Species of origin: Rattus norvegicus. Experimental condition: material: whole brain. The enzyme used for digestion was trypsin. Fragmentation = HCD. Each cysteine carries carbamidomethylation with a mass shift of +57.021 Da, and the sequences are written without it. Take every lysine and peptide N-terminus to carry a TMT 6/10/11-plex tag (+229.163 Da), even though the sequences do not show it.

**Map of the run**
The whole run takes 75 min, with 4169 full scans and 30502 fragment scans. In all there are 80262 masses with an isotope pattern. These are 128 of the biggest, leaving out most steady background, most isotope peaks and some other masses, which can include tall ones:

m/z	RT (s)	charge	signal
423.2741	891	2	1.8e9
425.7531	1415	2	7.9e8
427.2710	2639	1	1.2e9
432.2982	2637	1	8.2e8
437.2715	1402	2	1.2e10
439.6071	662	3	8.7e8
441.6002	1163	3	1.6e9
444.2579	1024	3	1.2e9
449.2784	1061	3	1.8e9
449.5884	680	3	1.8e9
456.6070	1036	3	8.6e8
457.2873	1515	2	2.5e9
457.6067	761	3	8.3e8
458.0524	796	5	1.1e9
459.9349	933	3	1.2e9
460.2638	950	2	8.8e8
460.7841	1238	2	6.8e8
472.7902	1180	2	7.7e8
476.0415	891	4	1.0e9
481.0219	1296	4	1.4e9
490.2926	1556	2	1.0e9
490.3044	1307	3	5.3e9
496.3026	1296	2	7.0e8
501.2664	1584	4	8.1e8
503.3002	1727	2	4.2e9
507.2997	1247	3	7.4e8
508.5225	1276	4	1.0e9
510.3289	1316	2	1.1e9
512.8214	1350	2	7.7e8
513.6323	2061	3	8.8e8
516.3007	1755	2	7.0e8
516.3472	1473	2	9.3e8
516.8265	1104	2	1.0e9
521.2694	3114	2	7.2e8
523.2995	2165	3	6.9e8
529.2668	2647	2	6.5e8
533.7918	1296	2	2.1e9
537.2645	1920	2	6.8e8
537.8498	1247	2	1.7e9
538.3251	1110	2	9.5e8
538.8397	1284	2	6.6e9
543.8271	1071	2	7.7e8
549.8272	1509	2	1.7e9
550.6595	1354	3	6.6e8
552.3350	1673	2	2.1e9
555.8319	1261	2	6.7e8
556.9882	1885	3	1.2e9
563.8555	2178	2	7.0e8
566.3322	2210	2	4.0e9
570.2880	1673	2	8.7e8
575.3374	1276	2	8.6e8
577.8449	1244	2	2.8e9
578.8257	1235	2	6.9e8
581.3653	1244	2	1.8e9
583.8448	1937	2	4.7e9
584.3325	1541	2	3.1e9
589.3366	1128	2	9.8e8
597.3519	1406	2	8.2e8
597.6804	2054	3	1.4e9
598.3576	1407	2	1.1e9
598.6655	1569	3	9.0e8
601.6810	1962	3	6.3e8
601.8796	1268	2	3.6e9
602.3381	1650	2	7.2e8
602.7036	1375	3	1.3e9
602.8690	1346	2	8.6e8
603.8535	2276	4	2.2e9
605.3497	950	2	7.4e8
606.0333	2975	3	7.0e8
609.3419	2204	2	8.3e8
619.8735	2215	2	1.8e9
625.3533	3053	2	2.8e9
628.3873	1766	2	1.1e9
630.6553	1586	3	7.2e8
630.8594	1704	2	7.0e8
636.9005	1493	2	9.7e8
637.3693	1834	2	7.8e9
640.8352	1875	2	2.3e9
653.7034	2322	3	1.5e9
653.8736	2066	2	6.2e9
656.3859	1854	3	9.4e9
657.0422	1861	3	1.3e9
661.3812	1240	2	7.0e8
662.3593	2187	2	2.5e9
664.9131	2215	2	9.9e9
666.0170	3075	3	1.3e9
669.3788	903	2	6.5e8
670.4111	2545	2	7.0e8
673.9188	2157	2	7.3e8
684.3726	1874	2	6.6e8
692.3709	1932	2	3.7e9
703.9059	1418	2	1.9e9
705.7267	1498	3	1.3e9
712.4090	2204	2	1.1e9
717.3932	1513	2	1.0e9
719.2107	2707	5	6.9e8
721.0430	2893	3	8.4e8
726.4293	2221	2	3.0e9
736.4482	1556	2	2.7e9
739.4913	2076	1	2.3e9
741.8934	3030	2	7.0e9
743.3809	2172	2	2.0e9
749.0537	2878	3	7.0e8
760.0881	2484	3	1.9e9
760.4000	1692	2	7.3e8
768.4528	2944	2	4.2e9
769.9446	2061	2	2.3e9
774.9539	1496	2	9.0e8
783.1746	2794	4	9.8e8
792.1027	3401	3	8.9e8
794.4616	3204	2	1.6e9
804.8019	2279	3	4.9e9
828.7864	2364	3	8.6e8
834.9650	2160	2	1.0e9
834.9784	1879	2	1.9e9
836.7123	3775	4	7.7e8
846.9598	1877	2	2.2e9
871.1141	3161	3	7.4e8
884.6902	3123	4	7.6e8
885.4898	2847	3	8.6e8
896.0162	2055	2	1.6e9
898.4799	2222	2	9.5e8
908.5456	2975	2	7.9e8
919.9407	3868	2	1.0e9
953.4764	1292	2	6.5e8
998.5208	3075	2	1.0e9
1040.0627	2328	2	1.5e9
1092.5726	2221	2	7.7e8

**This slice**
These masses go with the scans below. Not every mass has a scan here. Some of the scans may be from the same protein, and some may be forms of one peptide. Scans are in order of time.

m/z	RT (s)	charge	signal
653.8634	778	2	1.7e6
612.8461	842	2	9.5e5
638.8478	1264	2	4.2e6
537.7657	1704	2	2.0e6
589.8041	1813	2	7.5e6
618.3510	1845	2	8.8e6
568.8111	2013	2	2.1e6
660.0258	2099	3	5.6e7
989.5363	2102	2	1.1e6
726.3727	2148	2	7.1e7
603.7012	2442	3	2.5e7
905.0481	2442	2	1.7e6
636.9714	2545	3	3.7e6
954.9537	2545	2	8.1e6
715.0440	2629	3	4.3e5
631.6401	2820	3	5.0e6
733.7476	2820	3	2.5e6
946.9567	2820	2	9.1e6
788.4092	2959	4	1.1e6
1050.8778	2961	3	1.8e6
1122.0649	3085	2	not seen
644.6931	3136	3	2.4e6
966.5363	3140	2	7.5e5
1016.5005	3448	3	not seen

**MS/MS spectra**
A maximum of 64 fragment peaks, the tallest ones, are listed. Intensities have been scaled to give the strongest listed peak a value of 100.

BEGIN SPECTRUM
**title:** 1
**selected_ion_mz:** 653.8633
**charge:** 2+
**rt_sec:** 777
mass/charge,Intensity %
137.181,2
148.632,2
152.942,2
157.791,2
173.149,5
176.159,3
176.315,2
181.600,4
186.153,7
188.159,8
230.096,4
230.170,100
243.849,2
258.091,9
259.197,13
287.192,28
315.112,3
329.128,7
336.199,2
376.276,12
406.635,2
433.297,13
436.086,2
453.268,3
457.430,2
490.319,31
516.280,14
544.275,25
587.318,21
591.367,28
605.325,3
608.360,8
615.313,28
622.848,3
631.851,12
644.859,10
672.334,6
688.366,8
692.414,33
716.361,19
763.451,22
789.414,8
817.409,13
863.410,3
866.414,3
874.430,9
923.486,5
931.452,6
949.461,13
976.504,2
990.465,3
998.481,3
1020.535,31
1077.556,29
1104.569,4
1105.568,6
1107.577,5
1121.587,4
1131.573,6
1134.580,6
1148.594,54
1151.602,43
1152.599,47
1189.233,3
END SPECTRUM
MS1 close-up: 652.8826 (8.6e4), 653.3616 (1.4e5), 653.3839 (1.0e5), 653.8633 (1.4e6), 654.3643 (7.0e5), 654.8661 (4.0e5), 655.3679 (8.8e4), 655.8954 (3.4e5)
Candidate sequences:
1. GPCATTGGK (99%)
From: Scribble planar cell polarity protein (Scrib, A0ABK0LKA1)
Fragment assignments: {"230.096": "internal-PC-28", "230.170": "tag ion", "258.091": "internal-PC", "259.197": "a1", "287.192": "b1", "329.128": "internal-PCA", "376.276": "y1", "433.297": "y2", "490.319": "y3", "516.280": "a3", "544.275": "b3", "587.318": "a4", "591.367": "y4", "615.313": "b4", "644.859": "precursor-18(2+)", "688.366": "a5", "692.414": "y5", "716.361": "b5", "763.451": "y6", "789.414": "a6", "817.409": "b6", "874.430": "b7", "923.486": "y7", "931.452": "b8", "1020.535": "y8"}

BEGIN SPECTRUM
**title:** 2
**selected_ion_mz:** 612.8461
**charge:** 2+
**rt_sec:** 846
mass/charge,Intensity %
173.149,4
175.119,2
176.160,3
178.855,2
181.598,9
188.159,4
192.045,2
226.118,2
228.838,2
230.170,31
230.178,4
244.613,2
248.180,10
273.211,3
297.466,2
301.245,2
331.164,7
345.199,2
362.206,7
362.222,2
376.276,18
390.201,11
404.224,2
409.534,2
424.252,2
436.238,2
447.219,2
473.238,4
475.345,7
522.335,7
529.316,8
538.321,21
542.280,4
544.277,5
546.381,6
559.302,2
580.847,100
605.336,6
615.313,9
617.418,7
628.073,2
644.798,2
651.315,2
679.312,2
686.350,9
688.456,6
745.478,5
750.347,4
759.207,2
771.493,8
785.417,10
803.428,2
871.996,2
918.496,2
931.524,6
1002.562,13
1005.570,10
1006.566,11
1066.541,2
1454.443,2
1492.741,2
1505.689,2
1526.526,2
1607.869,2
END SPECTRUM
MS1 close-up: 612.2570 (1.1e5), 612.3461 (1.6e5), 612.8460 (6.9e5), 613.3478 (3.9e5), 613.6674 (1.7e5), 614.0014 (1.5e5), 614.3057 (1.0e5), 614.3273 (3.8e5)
Candidate sequences:
1. CM[+15.9949]AAAVK (99%)
From: 3-oxoacyl-[acyl-carrier-protein] synthase, mitochondrial (Oxsm, G3V6R7)
Fragment assignments: {"230.170": "tag ion", "362.206": "a1", "376.276": "y1", "390.201": "b1", "473.238": "b2-64", "475.345": "y2", "544.277": "b3-64", "546.381": "y3", "580.847": "precursor-64(2+)", "615.313": "b4-64", "617.418": "y4", "651.315": "a4", "679.312": "b4", "686.350": "b5-64", "688.456": "y5", "750.347": "b5", "771.493": "y6-64", "785.417": "b6-64"}

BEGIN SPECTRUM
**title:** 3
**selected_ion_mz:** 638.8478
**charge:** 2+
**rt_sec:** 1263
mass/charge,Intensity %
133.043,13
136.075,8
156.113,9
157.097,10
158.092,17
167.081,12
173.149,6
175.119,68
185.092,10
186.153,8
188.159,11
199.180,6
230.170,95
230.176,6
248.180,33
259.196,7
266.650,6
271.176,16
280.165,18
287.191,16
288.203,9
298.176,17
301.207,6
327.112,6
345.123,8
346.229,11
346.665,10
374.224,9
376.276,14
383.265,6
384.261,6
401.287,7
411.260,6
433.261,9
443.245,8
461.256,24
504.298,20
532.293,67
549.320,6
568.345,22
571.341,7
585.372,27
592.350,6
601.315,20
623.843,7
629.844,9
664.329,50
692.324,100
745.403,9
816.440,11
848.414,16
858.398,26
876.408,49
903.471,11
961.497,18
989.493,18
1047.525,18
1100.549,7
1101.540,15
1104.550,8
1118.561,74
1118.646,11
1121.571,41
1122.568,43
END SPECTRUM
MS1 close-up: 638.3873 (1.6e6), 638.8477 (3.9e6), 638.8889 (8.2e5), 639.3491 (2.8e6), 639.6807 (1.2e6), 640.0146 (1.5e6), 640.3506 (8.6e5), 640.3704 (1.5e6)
Candidate sequences:
1. GSSACPSLLR (99%)
From: WD repeat-containing protein 81 (Wdr81, D4A929)
Fragment assignments: {"133.043": "imm C(cam)", "157.097": "internal-PS-28", "158.092": "y1-17", "167.081": "internal-PS-18", "175.119": "y1", "185.092": "internal-PS", "230.170": "tag ion", "259.196": "a1", "271.176": "y2-17", "280.165": "internal-PSL-18", "287.191": "b1", "288.203": "y2", "298.176": "internal-PSL", "327.112": "internal-CPS-18", "345.123": "internal-CPS", "346.229": "a2", "374.224": "b2", "384.261": "y3-17", "401.287": "y3", "411.260": "internal-PSLL", "433.261": "a3", "443.245": "b3-18", "461.256": "b3", "504.298": "a4", "532.293": "b4", "568.345": "y5-17", "585.372": "y5", "629.844": "precursor-18(2+)", "664.329": "a5", "692.324": "b5", "745.403": "y6", "816.440": "y7", "848.414": "a7", "858.398": "b7-18", "876.408": "b7", "903.471": "y8", "961.497": "a8", "989.493": "b8"}

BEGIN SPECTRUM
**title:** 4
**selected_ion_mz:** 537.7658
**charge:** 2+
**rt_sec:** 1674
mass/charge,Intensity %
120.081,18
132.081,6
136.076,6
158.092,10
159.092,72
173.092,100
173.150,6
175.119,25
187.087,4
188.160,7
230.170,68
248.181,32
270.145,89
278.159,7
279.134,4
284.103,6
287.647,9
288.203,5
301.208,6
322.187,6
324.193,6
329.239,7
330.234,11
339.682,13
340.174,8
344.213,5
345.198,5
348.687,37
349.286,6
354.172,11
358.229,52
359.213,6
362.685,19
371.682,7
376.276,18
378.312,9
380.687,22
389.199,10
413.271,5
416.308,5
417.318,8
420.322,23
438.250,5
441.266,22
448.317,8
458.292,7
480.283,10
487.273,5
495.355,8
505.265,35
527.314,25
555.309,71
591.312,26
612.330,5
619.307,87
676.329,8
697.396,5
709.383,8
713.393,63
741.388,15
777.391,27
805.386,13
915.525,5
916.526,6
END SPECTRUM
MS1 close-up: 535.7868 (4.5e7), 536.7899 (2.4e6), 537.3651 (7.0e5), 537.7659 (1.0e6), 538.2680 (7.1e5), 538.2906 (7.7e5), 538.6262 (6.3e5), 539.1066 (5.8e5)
Candidate sequences:
1. QM[+15.9949]NWPPG (90%)
From: Adenosine 5'-monophosphoramidase HINT1 (Hint1, P62959)
Fragment assignments: {"159.092": "imm W", "173.092": "y2", "230.170": "tag ion", "270.145": "y3", "330.234": "a1", "358.229": "b1", "441.266": "b2-64", "505.265": "b2", "555.309": "b3-64", "591.312": "a3", "619.307": "b3", "741.388": "b4-64", "777.391": "a4", "805.386": "b4"}

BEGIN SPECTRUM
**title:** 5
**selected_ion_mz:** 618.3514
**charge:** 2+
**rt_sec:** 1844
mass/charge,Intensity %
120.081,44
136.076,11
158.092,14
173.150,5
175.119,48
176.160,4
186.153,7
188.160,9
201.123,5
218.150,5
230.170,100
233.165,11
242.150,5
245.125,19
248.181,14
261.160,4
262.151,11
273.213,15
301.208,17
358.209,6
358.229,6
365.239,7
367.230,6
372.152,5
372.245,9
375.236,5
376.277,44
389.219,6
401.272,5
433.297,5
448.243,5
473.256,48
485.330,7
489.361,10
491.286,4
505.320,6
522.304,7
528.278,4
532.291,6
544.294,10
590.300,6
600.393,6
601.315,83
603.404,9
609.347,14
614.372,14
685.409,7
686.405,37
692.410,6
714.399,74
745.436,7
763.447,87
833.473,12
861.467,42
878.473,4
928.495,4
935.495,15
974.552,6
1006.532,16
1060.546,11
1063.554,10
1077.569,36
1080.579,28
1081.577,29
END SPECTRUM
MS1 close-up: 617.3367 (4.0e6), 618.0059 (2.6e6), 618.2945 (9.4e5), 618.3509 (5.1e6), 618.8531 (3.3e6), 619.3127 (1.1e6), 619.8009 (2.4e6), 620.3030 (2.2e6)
Candidate sequences:
1. AGDAGIFISR (99%)
From: Scribble planar cell polarity protein (Scrib, A0ABK0LKA1)
Fragment assignments: {"120.081": "imm F", "158.092": "y1-17", "175.119": "y1", "201.123": "internal-IS", "230.170": "tag ion", "233.165": "internal-IF-28", "242.150": "internal-AGI", "245.125": "y2-17", "261.160": "internal-IF", "262.151": "y2", "273.213": "a1", "301.208": "b1", "358.209": "y3-17", "358.229": "b2", "375.236": "y3", "389.219": "internal-AGIF", "473.256": "b3", "522.304": "y4", "544.294": "b4", "601.315": "b5", "609.347": "precursor-18(2+)", "686.405": "a6", "692.410": "y6", "714.399": "b6", "745.436": "y7-18", "763.447": "y7", "833.473": "a7", "861.467": "b7", "878.473": "y8", "935.495": "y9", "974.552": "b8"}

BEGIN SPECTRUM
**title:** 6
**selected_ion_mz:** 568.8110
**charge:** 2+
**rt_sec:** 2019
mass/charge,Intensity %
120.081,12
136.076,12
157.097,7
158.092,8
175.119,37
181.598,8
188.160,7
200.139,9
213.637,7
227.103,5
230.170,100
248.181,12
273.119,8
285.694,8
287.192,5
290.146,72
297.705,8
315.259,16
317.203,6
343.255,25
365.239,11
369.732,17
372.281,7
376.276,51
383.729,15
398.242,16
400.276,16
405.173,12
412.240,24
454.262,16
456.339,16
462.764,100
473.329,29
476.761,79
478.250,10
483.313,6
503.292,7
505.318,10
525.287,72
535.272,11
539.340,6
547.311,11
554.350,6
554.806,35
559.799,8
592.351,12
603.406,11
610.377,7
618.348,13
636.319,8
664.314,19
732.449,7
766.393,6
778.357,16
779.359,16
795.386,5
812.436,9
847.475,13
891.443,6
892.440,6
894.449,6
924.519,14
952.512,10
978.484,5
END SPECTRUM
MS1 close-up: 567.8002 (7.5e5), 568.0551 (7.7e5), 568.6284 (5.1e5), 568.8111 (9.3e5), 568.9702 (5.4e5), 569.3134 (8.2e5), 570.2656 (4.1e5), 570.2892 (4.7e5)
Candidate sequences:
1. IIFEDDR (99%)
From: Adenosine 5'-monophosphoramidase HINT1 (Hint1, P62959)
Fragment assignments: {"120.081": "imm F", "158.092": "y1-17", "175.119": "y1", "230.170": "tag ion", "273.119": "y2-17", "290.146": "y2", "315.259": "a1", "343.255": "b1", "405.173": "y3", "456.339": "b2", "603.406": "b3", "732.449": "b4", "847.475": "b5"}

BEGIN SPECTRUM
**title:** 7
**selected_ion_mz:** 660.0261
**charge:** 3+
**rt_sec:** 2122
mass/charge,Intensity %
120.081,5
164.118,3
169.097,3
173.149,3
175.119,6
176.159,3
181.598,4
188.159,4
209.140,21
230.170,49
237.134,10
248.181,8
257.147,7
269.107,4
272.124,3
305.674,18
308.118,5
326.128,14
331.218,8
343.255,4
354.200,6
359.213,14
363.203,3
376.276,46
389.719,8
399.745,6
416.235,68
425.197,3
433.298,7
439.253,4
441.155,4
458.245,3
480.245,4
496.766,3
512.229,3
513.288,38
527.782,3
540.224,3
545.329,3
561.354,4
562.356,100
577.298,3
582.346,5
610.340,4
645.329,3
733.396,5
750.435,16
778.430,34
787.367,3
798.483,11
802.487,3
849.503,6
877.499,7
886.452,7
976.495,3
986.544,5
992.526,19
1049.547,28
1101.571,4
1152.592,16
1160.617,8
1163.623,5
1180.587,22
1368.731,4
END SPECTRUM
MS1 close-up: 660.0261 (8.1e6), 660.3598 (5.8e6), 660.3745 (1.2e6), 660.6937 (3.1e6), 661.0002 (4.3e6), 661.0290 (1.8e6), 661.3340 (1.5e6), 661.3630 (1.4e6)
Candidate sequences:
1. EGPPPAVDGMHVWK (99%)
From: Prenylcysteine oxidase 1 (Pcyox1, Q99ML5)
Fragment assignments: {"169.097": "internal-PA", "209.140": "internal-HV-28", "230.170": "tag ion", "237.134": "internal-HV", "269.107": "internal-MH", "272.124": "internal-VDG", "326.128": "internal-GMH", "331.218": "y3(2+)", "359.213": "b1", "363.203": "internal-PPPA", "376.276": "y1", "399.745": "y4(2+)", "416.235": "b2", "425.197": "internal-GMHV", "441.155": "internal-DGMH", "480.245": "internal-PPAVD", "513.288": "b3", "545.329": "y2-17", "562.356": "y2", "577.298": "internal-PPPAVD", "582.346": "a4", "610.340": "b4", "733.396": "y11(2+)", "750.435": "a6", "778.430": "b6", "798.483": "y4", "849.503": "a7", "877.499": "b7", "986.544": "y6", "992.526": "b8", "1049.547": "b9", "1101.571": "y7", "1152.592": "a10", "1180.587": "b10", "1368.731": "y10"}

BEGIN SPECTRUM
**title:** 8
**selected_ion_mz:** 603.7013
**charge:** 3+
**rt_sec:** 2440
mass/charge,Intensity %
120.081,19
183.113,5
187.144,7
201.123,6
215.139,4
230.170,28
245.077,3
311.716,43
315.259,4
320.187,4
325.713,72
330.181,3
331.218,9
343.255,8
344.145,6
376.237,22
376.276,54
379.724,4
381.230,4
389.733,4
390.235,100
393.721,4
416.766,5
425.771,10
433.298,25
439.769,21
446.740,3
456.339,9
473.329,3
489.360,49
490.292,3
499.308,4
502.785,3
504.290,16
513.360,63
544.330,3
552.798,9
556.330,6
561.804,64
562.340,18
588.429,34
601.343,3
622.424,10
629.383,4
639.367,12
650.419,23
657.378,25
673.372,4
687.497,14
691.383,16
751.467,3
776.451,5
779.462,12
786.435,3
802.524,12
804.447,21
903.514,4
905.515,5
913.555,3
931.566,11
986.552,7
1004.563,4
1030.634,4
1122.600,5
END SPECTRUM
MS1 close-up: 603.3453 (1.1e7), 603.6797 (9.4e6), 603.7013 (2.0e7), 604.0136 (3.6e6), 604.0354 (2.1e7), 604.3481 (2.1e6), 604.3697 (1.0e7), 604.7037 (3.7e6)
Candidate sequences:
1. LLGHEVEDVVIK (99%)
From: Regulator of nonsense transcripts 1 (Upf1, A0A0U1RS25)
Fragment assignments: {"230.170": "tag ion", "245.077": "internal-ED", "315.259": "a1", "325.713": "b4(2+)", "343.255": "b1", "344.145": "internal-VED", "376.276": "y1", "381.230": "b5-18(2+)", "390.235": "b5(2+)", "439.769": "b6(2+)", "456.339": "b2", "489.360": "y2", "504.290": "b7(2+)", "513.360": "b3", "552.798": "b8-18(2+)", "561.804": "b8(2+)", "588.429": "y3", "622.424": "a4", "650.419": "b4", "687.497": "y4", "751.467": "a5", "779.462": "b5", "802.524": "y5", "913.555": "y6-18", "931.566": "y6", "1030.634": "y7", "1122.600": "b8"}

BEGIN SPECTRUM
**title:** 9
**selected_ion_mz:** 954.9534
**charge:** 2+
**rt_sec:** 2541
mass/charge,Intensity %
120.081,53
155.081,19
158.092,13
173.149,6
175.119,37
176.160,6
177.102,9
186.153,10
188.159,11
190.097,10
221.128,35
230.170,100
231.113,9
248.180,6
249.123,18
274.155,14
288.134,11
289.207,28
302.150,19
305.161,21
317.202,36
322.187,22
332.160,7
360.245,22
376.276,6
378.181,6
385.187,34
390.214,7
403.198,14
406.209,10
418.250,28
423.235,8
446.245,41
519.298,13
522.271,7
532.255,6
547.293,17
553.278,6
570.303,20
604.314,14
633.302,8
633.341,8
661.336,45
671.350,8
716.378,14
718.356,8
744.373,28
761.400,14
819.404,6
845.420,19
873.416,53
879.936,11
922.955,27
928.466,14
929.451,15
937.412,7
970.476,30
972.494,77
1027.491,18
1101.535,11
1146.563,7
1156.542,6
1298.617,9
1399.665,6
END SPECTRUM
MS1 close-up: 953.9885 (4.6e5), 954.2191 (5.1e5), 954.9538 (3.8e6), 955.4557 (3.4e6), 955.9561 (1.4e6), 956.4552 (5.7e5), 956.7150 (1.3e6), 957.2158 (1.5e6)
Candidate sequences:
1. SETGGM[+15.9949]EPGFTFTFR (99%)
From: DnaJ heat shock protein family (Hsp40) member B2 (Dnajb2, A0A8I6A3U5)
Fragment assignments: {"120.081": "imm F", "155.081": "internal-PG", "158.092": "y1-17", "175.119": "y1", "221.128": "internal-FT-28", "230.170": "tag ion", "231.113": "internal-FT-18", "249.123": "internal-FT", "289.207": "a1", "302.150": "internal-PGF", "305.161": "y2-17", "317.202": "b1", "322.187": "y2", "403.198": "internal-PGFT", "406.209": "y3-17", "418.250": "a2", "423.235": "y3", "446.245": "b2", "519.298": "a3", "547.293": "b3", "553.278": "y4-17", "570.303": "y4", "604.314": "b4", "633.341": "a5", "661.336": "b5", "671.350": "y5", "744.373": "b6-64", "873.416": "b7-64", "922.955": "precursor-64(2+)", "937.412": "b7", "972.494": "y8", "1027.491": "b9-64", "1101.535": "y9", "1298.617": "y12-64", "1399.665": "y13-64"}

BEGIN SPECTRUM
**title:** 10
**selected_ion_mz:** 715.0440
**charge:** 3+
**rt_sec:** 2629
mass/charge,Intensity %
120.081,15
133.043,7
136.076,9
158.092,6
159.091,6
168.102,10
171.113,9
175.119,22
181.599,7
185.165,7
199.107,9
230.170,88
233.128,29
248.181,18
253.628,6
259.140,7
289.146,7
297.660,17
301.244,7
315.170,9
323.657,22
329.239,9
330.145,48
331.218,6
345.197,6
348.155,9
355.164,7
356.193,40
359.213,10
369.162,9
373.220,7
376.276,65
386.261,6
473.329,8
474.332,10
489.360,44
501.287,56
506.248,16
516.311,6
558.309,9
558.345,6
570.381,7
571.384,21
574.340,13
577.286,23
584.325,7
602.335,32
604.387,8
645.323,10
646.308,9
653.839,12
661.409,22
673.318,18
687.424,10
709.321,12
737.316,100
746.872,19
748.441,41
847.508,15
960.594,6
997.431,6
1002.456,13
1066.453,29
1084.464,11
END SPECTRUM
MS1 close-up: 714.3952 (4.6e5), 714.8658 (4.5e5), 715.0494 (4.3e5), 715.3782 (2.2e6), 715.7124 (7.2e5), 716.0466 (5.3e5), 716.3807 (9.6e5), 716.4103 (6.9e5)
Candidate sequences:
1. EM[+15.9949]ACPYSVLVSGDIK (99%)
From: Family with sequence similarity 98, member B (Fam98b, D4AE02)
Fragment assignments: {"133.043": "imm C(cam)", "136.076": "imm Y", "230.170": "tag ion", "330.145": "internal-PYS-18", "331.218": "a1", "348.155": "internal-PYS", "359.213": "b1", "376.276": "y1", "489.360": "y2", "506.248": "b2", "577.286": "b3", "604.387": "y3", "661.409": "y4", "673.318": "b4-64", "709.321": "a4", "737.316": "b4", "748.441": "y5", "847.508": "y6", "960.594": "y7", "997.431": "b6", "1066.453": "b7-18", "1084.464": "b7"}

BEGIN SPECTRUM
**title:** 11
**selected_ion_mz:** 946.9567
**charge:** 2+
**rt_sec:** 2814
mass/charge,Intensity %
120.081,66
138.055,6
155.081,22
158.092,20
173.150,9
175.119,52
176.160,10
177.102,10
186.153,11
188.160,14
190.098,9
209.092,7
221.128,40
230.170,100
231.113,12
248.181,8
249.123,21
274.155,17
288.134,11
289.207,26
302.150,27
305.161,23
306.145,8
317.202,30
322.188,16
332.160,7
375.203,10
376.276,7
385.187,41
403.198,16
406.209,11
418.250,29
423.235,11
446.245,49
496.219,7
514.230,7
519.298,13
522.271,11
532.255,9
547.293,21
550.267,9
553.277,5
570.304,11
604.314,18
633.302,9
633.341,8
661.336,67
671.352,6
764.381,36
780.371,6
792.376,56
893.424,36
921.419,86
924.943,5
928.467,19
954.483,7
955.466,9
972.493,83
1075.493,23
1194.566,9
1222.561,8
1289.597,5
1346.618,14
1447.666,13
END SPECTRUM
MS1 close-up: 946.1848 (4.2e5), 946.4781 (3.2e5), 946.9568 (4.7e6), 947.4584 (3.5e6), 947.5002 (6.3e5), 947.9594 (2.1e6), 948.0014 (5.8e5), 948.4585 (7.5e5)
Compared with scan 9, the neutral mass is about 15.99 Da lighter. Recurring here: scan 9's b4, b5, y1, y2, y3, y4, y5 and y8. Shifted by that mass: scan 9's b7 to 921.419.
Candidate sequences:
1. SETGGMEPGFTFTFR (99%)
From: DnaJ heat shock protein family (Hsp40) member B2 (Dnajb2, A0A8I6A3U5)
Fragment assignments: {"120.081": "imm F", "155.081": "internal-PG", "158.092": "y1-17", "175.119": "y1", "221.128": "internal-FT-28", "230.170": "tag ion", "231.113": "internal-FT-18", "249.123": "internal-FT", "288.134": "internal-GFT-18", "289.207": "a1", "302.150": "internal-PGF", "305.161": "y2-17", "306.145": "internal-GFT", "317.202": "b1", "322.188": "y2", "403.198": "internal-PGFT", "406.209": "y3-17", "418.250": "a2", "423.235": "y3", "446.245": "b2", "519.298": "a3", "547.293": "b3", "550.267": "internal-PGFTF", "553.277": "y4-17", "570.304": "y4", "604.314": "b4", "633.341": "a5", "661.336": "b5", "671.352": "y5", "764.381": "a6", "792.376": "b6", "893.424": "a7", "921.419": "b7", "954.483": "y8-18", "955.466": "y8-17", "972.493": "y8", "1075.493": "b9", "1194.566": "a10", "1222.561": "b10", "1289.597": "y11", "1346.618": "y12", "1447.666": "y13"}

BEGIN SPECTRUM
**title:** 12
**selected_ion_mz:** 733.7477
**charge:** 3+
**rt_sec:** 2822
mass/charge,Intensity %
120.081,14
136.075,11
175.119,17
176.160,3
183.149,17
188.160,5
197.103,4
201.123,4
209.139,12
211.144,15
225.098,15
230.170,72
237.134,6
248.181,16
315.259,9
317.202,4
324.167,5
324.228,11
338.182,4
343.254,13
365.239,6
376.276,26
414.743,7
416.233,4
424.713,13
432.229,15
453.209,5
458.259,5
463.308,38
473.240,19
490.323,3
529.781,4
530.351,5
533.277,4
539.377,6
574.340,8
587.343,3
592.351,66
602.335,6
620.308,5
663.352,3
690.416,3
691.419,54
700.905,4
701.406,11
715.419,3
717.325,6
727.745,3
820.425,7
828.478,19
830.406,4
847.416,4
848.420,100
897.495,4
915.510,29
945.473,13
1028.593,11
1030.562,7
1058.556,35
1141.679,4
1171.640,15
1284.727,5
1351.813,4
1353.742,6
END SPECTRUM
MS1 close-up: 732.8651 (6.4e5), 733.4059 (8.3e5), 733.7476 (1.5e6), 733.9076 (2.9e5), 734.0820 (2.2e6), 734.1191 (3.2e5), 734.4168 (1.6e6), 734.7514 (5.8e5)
Candidate sequences:
1. SDTSDIPLLLSHVESK (99%)
From: Family with sequence similarity 98, member B (Fam98b, D4AE02)
Fragment assignments: {"183.149": "internal-IP-28", "197.103": "internal-SH-28", "201.123": "internal-LS", "209.139": "internal-HV-28", "211.144": "internal-IP", "225.098": "internal-SH", "230.170": "tag ion", "237.134": "internal-HV", "317.202": "b1", "324.167": "internal-SHV", "324.228": "internal-IPL", "338.182": "internal-LSH", "376.276": "y1", "414.743": "y5(2+)", "432.229": "b2", "453.209": "internal-SHVE", "458.259": "y6(2+)", "463.308": "y2", "533.277": "b3", "574.340": "y3-18", "592.351": "y3", "620.308": "b4", "691.419": "y4", "717.325": "b5-18", "727.745": "precursor-18(3+)", "820.425": "a6", "828.478": "y5", "830.406": "b6-18", "848.420": "b6", "897.495": "y6-18", "915.510": "y6", "945.473": "b7", "1028.593": "y7", "1030.562": "a8", "1058.556": "b8", "1141.679": "y8", "1171.640": "b9", "1284.727": "b10", "1351.813": "y10", "1353.742": "b11-18"}

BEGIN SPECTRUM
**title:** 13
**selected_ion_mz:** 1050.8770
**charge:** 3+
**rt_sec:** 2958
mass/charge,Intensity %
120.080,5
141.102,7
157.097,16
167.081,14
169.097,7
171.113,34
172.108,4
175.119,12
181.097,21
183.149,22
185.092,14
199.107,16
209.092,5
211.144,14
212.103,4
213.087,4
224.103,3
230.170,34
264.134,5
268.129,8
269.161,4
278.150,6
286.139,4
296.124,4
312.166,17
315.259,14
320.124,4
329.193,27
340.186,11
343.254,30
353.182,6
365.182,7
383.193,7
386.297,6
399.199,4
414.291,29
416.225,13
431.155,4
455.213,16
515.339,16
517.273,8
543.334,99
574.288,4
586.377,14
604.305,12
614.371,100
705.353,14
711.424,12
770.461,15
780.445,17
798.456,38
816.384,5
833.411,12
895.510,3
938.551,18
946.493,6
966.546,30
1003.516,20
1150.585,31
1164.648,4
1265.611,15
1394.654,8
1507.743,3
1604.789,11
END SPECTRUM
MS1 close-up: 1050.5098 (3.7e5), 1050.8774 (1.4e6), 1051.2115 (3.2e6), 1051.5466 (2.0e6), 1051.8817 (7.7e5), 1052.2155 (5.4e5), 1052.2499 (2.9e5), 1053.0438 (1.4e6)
Candidate sequences:
1. LAEAPSPAPTPSPTPLEDFGLQTSTSPGR (99%)
From: Scribble planar cell polarity protein (Scrib, A0ABK0LKA1)
Fragment assignments: {"120.080": "imm F", "141.102": "internal-AP-28", "157.097": "internal-PS-28", "167.081": "internal-PS-18", "169.097": "internal-AP", "171.113": "internal-GL", "175.119": "y1", "181.097": "internal-PT-18", "183.149": "internal-PL-28", "185.092": "internal-PS", "199.107": "internal-PT", "211.144": "internal-PL", "230.170": "tag ion", "268.129": "internal-TPS-18", "286.139": "internal-TPS", "312.166": "y3-17", "315.259": "a1", "320.124": "internal-DFG", "329.193": "y3", "340.186": "internal-PLE", "343.254": "b1", "353.182": "y7(2+)", "383.193": "internal-PTPS", "386.297": "a2", "399.199": "y4-17", "414.291": "b2", "416.225": "y4", "455.213": "internal-PLED", "515.339": "a3", "517.273": "y5", "543.334": "b3", "586.377": "a4", "604.305": "y6", "614.371": "b4", "705.353": "y7", "711.424": "b5", "770.461": "a6", "780.445": "b6-18", "798.456": "b6", "816.384": "y8-17", "833.411": "y8", "895.510": "b7", "938.551": "a8", "946.493": "y9", "966.546": "b8", "1003.516": "y10", "1150.585": "y11", "1164.648": "b10", "1265.611": "y12", "1394.654": "y13", "1507.743": "y14", "1604.789": "y15"}

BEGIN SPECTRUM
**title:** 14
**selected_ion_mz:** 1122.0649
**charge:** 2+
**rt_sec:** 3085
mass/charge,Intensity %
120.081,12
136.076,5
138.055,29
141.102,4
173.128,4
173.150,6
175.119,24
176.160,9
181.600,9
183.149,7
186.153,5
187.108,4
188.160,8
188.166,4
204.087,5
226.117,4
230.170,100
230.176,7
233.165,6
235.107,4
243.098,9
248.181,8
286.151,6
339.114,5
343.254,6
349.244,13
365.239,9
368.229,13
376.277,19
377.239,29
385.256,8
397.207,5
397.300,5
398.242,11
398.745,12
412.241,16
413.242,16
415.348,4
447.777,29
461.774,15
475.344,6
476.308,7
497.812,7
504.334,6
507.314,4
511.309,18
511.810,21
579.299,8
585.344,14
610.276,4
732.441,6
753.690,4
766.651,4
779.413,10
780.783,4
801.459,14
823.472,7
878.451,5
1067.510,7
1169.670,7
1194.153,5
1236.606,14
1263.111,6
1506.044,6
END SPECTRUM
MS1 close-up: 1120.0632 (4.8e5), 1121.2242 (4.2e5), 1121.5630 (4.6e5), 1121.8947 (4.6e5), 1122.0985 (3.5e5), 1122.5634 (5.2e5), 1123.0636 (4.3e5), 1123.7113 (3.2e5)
Candidate sequences:
1. FVSSELDGACSEYLAPLR (90%)
From: Atrial natriuretic peptide receptor 2 (Npr2, P16067)
Fragment assignments: {"120.081": "imm F", "136.076": "imm Y", "175.119": "y1", "230.170": "tag ion", "349.244": "a1", "368.229": "y3-17", "377.239": "b1", "385.256": "y3", "476.308": "b2", "732.441": "y6", "779.413": "b5", "1236.606": "y11"}

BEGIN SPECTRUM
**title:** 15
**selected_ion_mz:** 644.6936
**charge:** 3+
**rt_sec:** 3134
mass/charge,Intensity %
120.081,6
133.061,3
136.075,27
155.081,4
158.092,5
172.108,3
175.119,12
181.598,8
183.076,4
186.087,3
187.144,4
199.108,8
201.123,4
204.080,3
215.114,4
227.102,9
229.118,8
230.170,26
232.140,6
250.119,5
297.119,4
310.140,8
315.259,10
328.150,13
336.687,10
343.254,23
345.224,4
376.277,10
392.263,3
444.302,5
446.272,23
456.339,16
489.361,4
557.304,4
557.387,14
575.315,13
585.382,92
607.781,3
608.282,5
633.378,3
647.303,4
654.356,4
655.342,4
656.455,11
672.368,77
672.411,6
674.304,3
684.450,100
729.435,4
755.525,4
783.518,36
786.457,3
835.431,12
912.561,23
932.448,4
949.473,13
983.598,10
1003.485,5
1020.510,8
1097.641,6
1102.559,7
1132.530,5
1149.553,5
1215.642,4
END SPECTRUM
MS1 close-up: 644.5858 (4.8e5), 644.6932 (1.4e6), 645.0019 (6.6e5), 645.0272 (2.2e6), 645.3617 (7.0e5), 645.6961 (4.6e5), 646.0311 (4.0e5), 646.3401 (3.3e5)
Candidate sequences:
1. IIEVVEANYPETLGR (99%)
From: SEC14-like protein 1 (Sec14l1, A6HL08)
Fragment assignments: {"136.075": "imm Y", "158.092": "y1-17", "175.119": "y1", "186.087": "internal-AN", "199.108": "internal-PE-28", "201.123": "internal-EV-28", "215.114": "y2-17", "227.102": "internal-PE", "229.118": "internal-EV", "230.170": "tag ion", "232.140": "y2", "310.140": "internal-PET-18", "315.259": "a1", "328.150": "internal-PET", "336.687": "y6(2+)", "343.254": "b1", "345.224": "y3", "446.272": "y4", "456.339": "b2", "557.304": "y5-18", "557.387": "a3", "575.315": "y5", "585.382": "b3", "654.356": "y6-18", "655.342": "y6-17", "656.455": "a4", "672.368": "y6", "684.450": "b4", "755.525": "a5", "783.518": "b5", "835.431": "y7", "912.561": "b6", "932.448": "y8-17", "949.473": "y8", "983.598": "b7", "1003.485": "y9-17", "1020.510": "y9", "1097.641": "b8", "1132.530": "y10-17", "1149.553": "y10"}

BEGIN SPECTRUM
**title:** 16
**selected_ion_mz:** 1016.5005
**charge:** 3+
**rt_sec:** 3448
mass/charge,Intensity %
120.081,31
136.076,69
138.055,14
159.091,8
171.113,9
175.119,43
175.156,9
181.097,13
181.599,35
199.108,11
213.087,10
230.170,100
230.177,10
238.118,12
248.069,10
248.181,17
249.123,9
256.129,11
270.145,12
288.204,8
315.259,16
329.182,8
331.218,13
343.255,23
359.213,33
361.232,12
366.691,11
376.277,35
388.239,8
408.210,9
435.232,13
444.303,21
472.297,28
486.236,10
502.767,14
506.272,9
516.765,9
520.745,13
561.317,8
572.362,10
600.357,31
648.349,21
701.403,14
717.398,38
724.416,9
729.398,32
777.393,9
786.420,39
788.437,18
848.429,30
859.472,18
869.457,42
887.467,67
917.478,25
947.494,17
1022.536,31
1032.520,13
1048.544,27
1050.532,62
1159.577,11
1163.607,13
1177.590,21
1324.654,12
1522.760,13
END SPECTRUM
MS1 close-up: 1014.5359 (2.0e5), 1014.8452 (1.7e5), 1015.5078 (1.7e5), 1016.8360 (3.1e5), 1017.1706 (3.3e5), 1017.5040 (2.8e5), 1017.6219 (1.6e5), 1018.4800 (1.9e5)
Candidate sequences:
1. ELQEGTYIM[+15.9949]SAGPTFETVAESCLLR (99%)
From: Purine nucleoside phosphorylase (Pnp, P85973)
Fragment assignments: {"120.081": "imm F", "136.076": "imm Y", "171.113": "internal-VA", "175.119": "y1", "181.097": "internal-PT-18", "199.108": "internal-PT", "230.170": "tag ion", "238.118": "internal-GPT-18", "248.069": "internal-SC", "249.123": "internal-TF", "256.129": "internal-GPT", "288.204": "y2", "331.218": "a1", "359.213": "b1", "444.303": "a2", "472.297": "b2", "561.317": "y4", "572.362": "a3", "600.357": "b3", "648.349": "y5", "701.403": "a4", "729.398": "b4", "777.393": "y6", "786.420": "b5", "848.429": "y7", "859.472": "a6", "869.457": "b6-18", "887.467": "b6", "947.494": "y8", "1022.536": "a7", "1032.520": "b7-18", "1048.544": "y9", "1050.532": "b7", "1159.577": "y10-18", "1163.607": "b8", "1177.590": "y10", "1324.654": "y11", "1522.760": "y13"}

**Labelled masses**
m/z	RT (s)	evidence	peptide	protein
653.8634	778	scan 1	GPCATTGGK	Scrib
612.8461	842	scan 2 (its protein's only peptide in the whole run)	CM[+15.9949]AAAVK	Oxsm (rests on one peptide)
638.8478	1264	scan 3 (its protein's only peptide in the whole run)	GSSACPSLLR	Wdr81 (rests on one peptide)
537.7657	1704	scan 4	QM[+15.9949]NWPPG	Hint1
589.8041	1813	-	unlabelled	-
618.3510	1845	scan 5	AGDAGIFISR	Scrib
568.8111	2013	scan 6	IIFEDDR	Hint1
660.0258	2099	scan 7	EGPPPAVDGMHVWK	Pcyox1
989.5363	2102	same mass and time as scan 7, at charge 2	EGPPPAVDGMHVWK	Pcyox1
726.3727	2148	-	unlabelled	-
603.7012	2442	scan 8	LLGHEVEDVVIK	Upf1
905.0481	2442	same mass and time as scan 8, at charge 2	LLGHEVEDVVIK	Upf1
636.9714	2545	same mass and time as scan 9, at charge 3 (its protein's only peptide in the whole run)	SETGGM[+15.9949]EPGFTFTFR	Dnajb2 (rests on one peptide)
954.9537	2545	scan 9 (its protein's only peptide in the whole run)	SETGGM[+15.9949]EPGFTFTFR	Dnajb2 (rests on one peptide)
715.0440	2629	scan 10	EM[+15.9949]ACPYSVLVSGDIK	Fam98b
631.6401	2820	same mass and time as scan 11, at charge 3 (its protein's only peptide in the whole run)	SETGGMEPGFTFTFR	Dnajb2 (rests on one peptide)
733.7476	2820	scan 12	SDTSDIPLLLSHVESK	Fam98b
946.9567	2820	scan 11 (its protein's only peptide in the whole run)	SETGGMEPGFTFTFR	Dnajb2 (rests on one peptide)
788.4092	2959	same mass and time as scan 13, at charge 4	LAEAPSPAPTPSPTPLEDFGLQTSTSPGR	Scrib
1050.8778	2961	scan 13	LAEAPSPAPTPSPTPLEDFGLQTSTSPGR	Scrib
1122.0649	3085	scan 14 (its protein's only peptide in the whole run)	FVSSELDGACSEYLAPLR	Npr2 (rests on one peptide)
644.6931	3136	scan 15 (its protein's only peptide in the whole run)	IIEVVEANYPETLGR	Sec14l1 (rests on one peptide)
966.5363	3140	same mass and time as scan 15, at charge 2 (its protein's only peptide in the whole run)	IIEVVEANYPETLGR	Sec14l1 (rests on one peptide)
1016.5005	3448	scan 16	ELQEGTYIM[+15.9949]SAGPTFETVAESCLLR	Pnp

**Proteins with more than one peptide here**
- Scans 1, 5 and 13: 3 peptides of Scribble planar cell polarity protein (Scrib, A0ABK0LKA1). These scans cover residues 871-880, 1267-1275 and 1544-1572 of its 1663 residues.
- Scans 4 and 6: 2 peptides of Adenosine 5'-monophosphoramidase HINT1 (Hint1, P62959). These scans cover residues 31-37 and 120-126 of its 126 residues.
- Scans 10 and 12: 2 peptides of Family with sequence similarity 98, member B (Fam98b, D4AE02). These scans cover residues 90-104 and 162-177 of its 434 residues.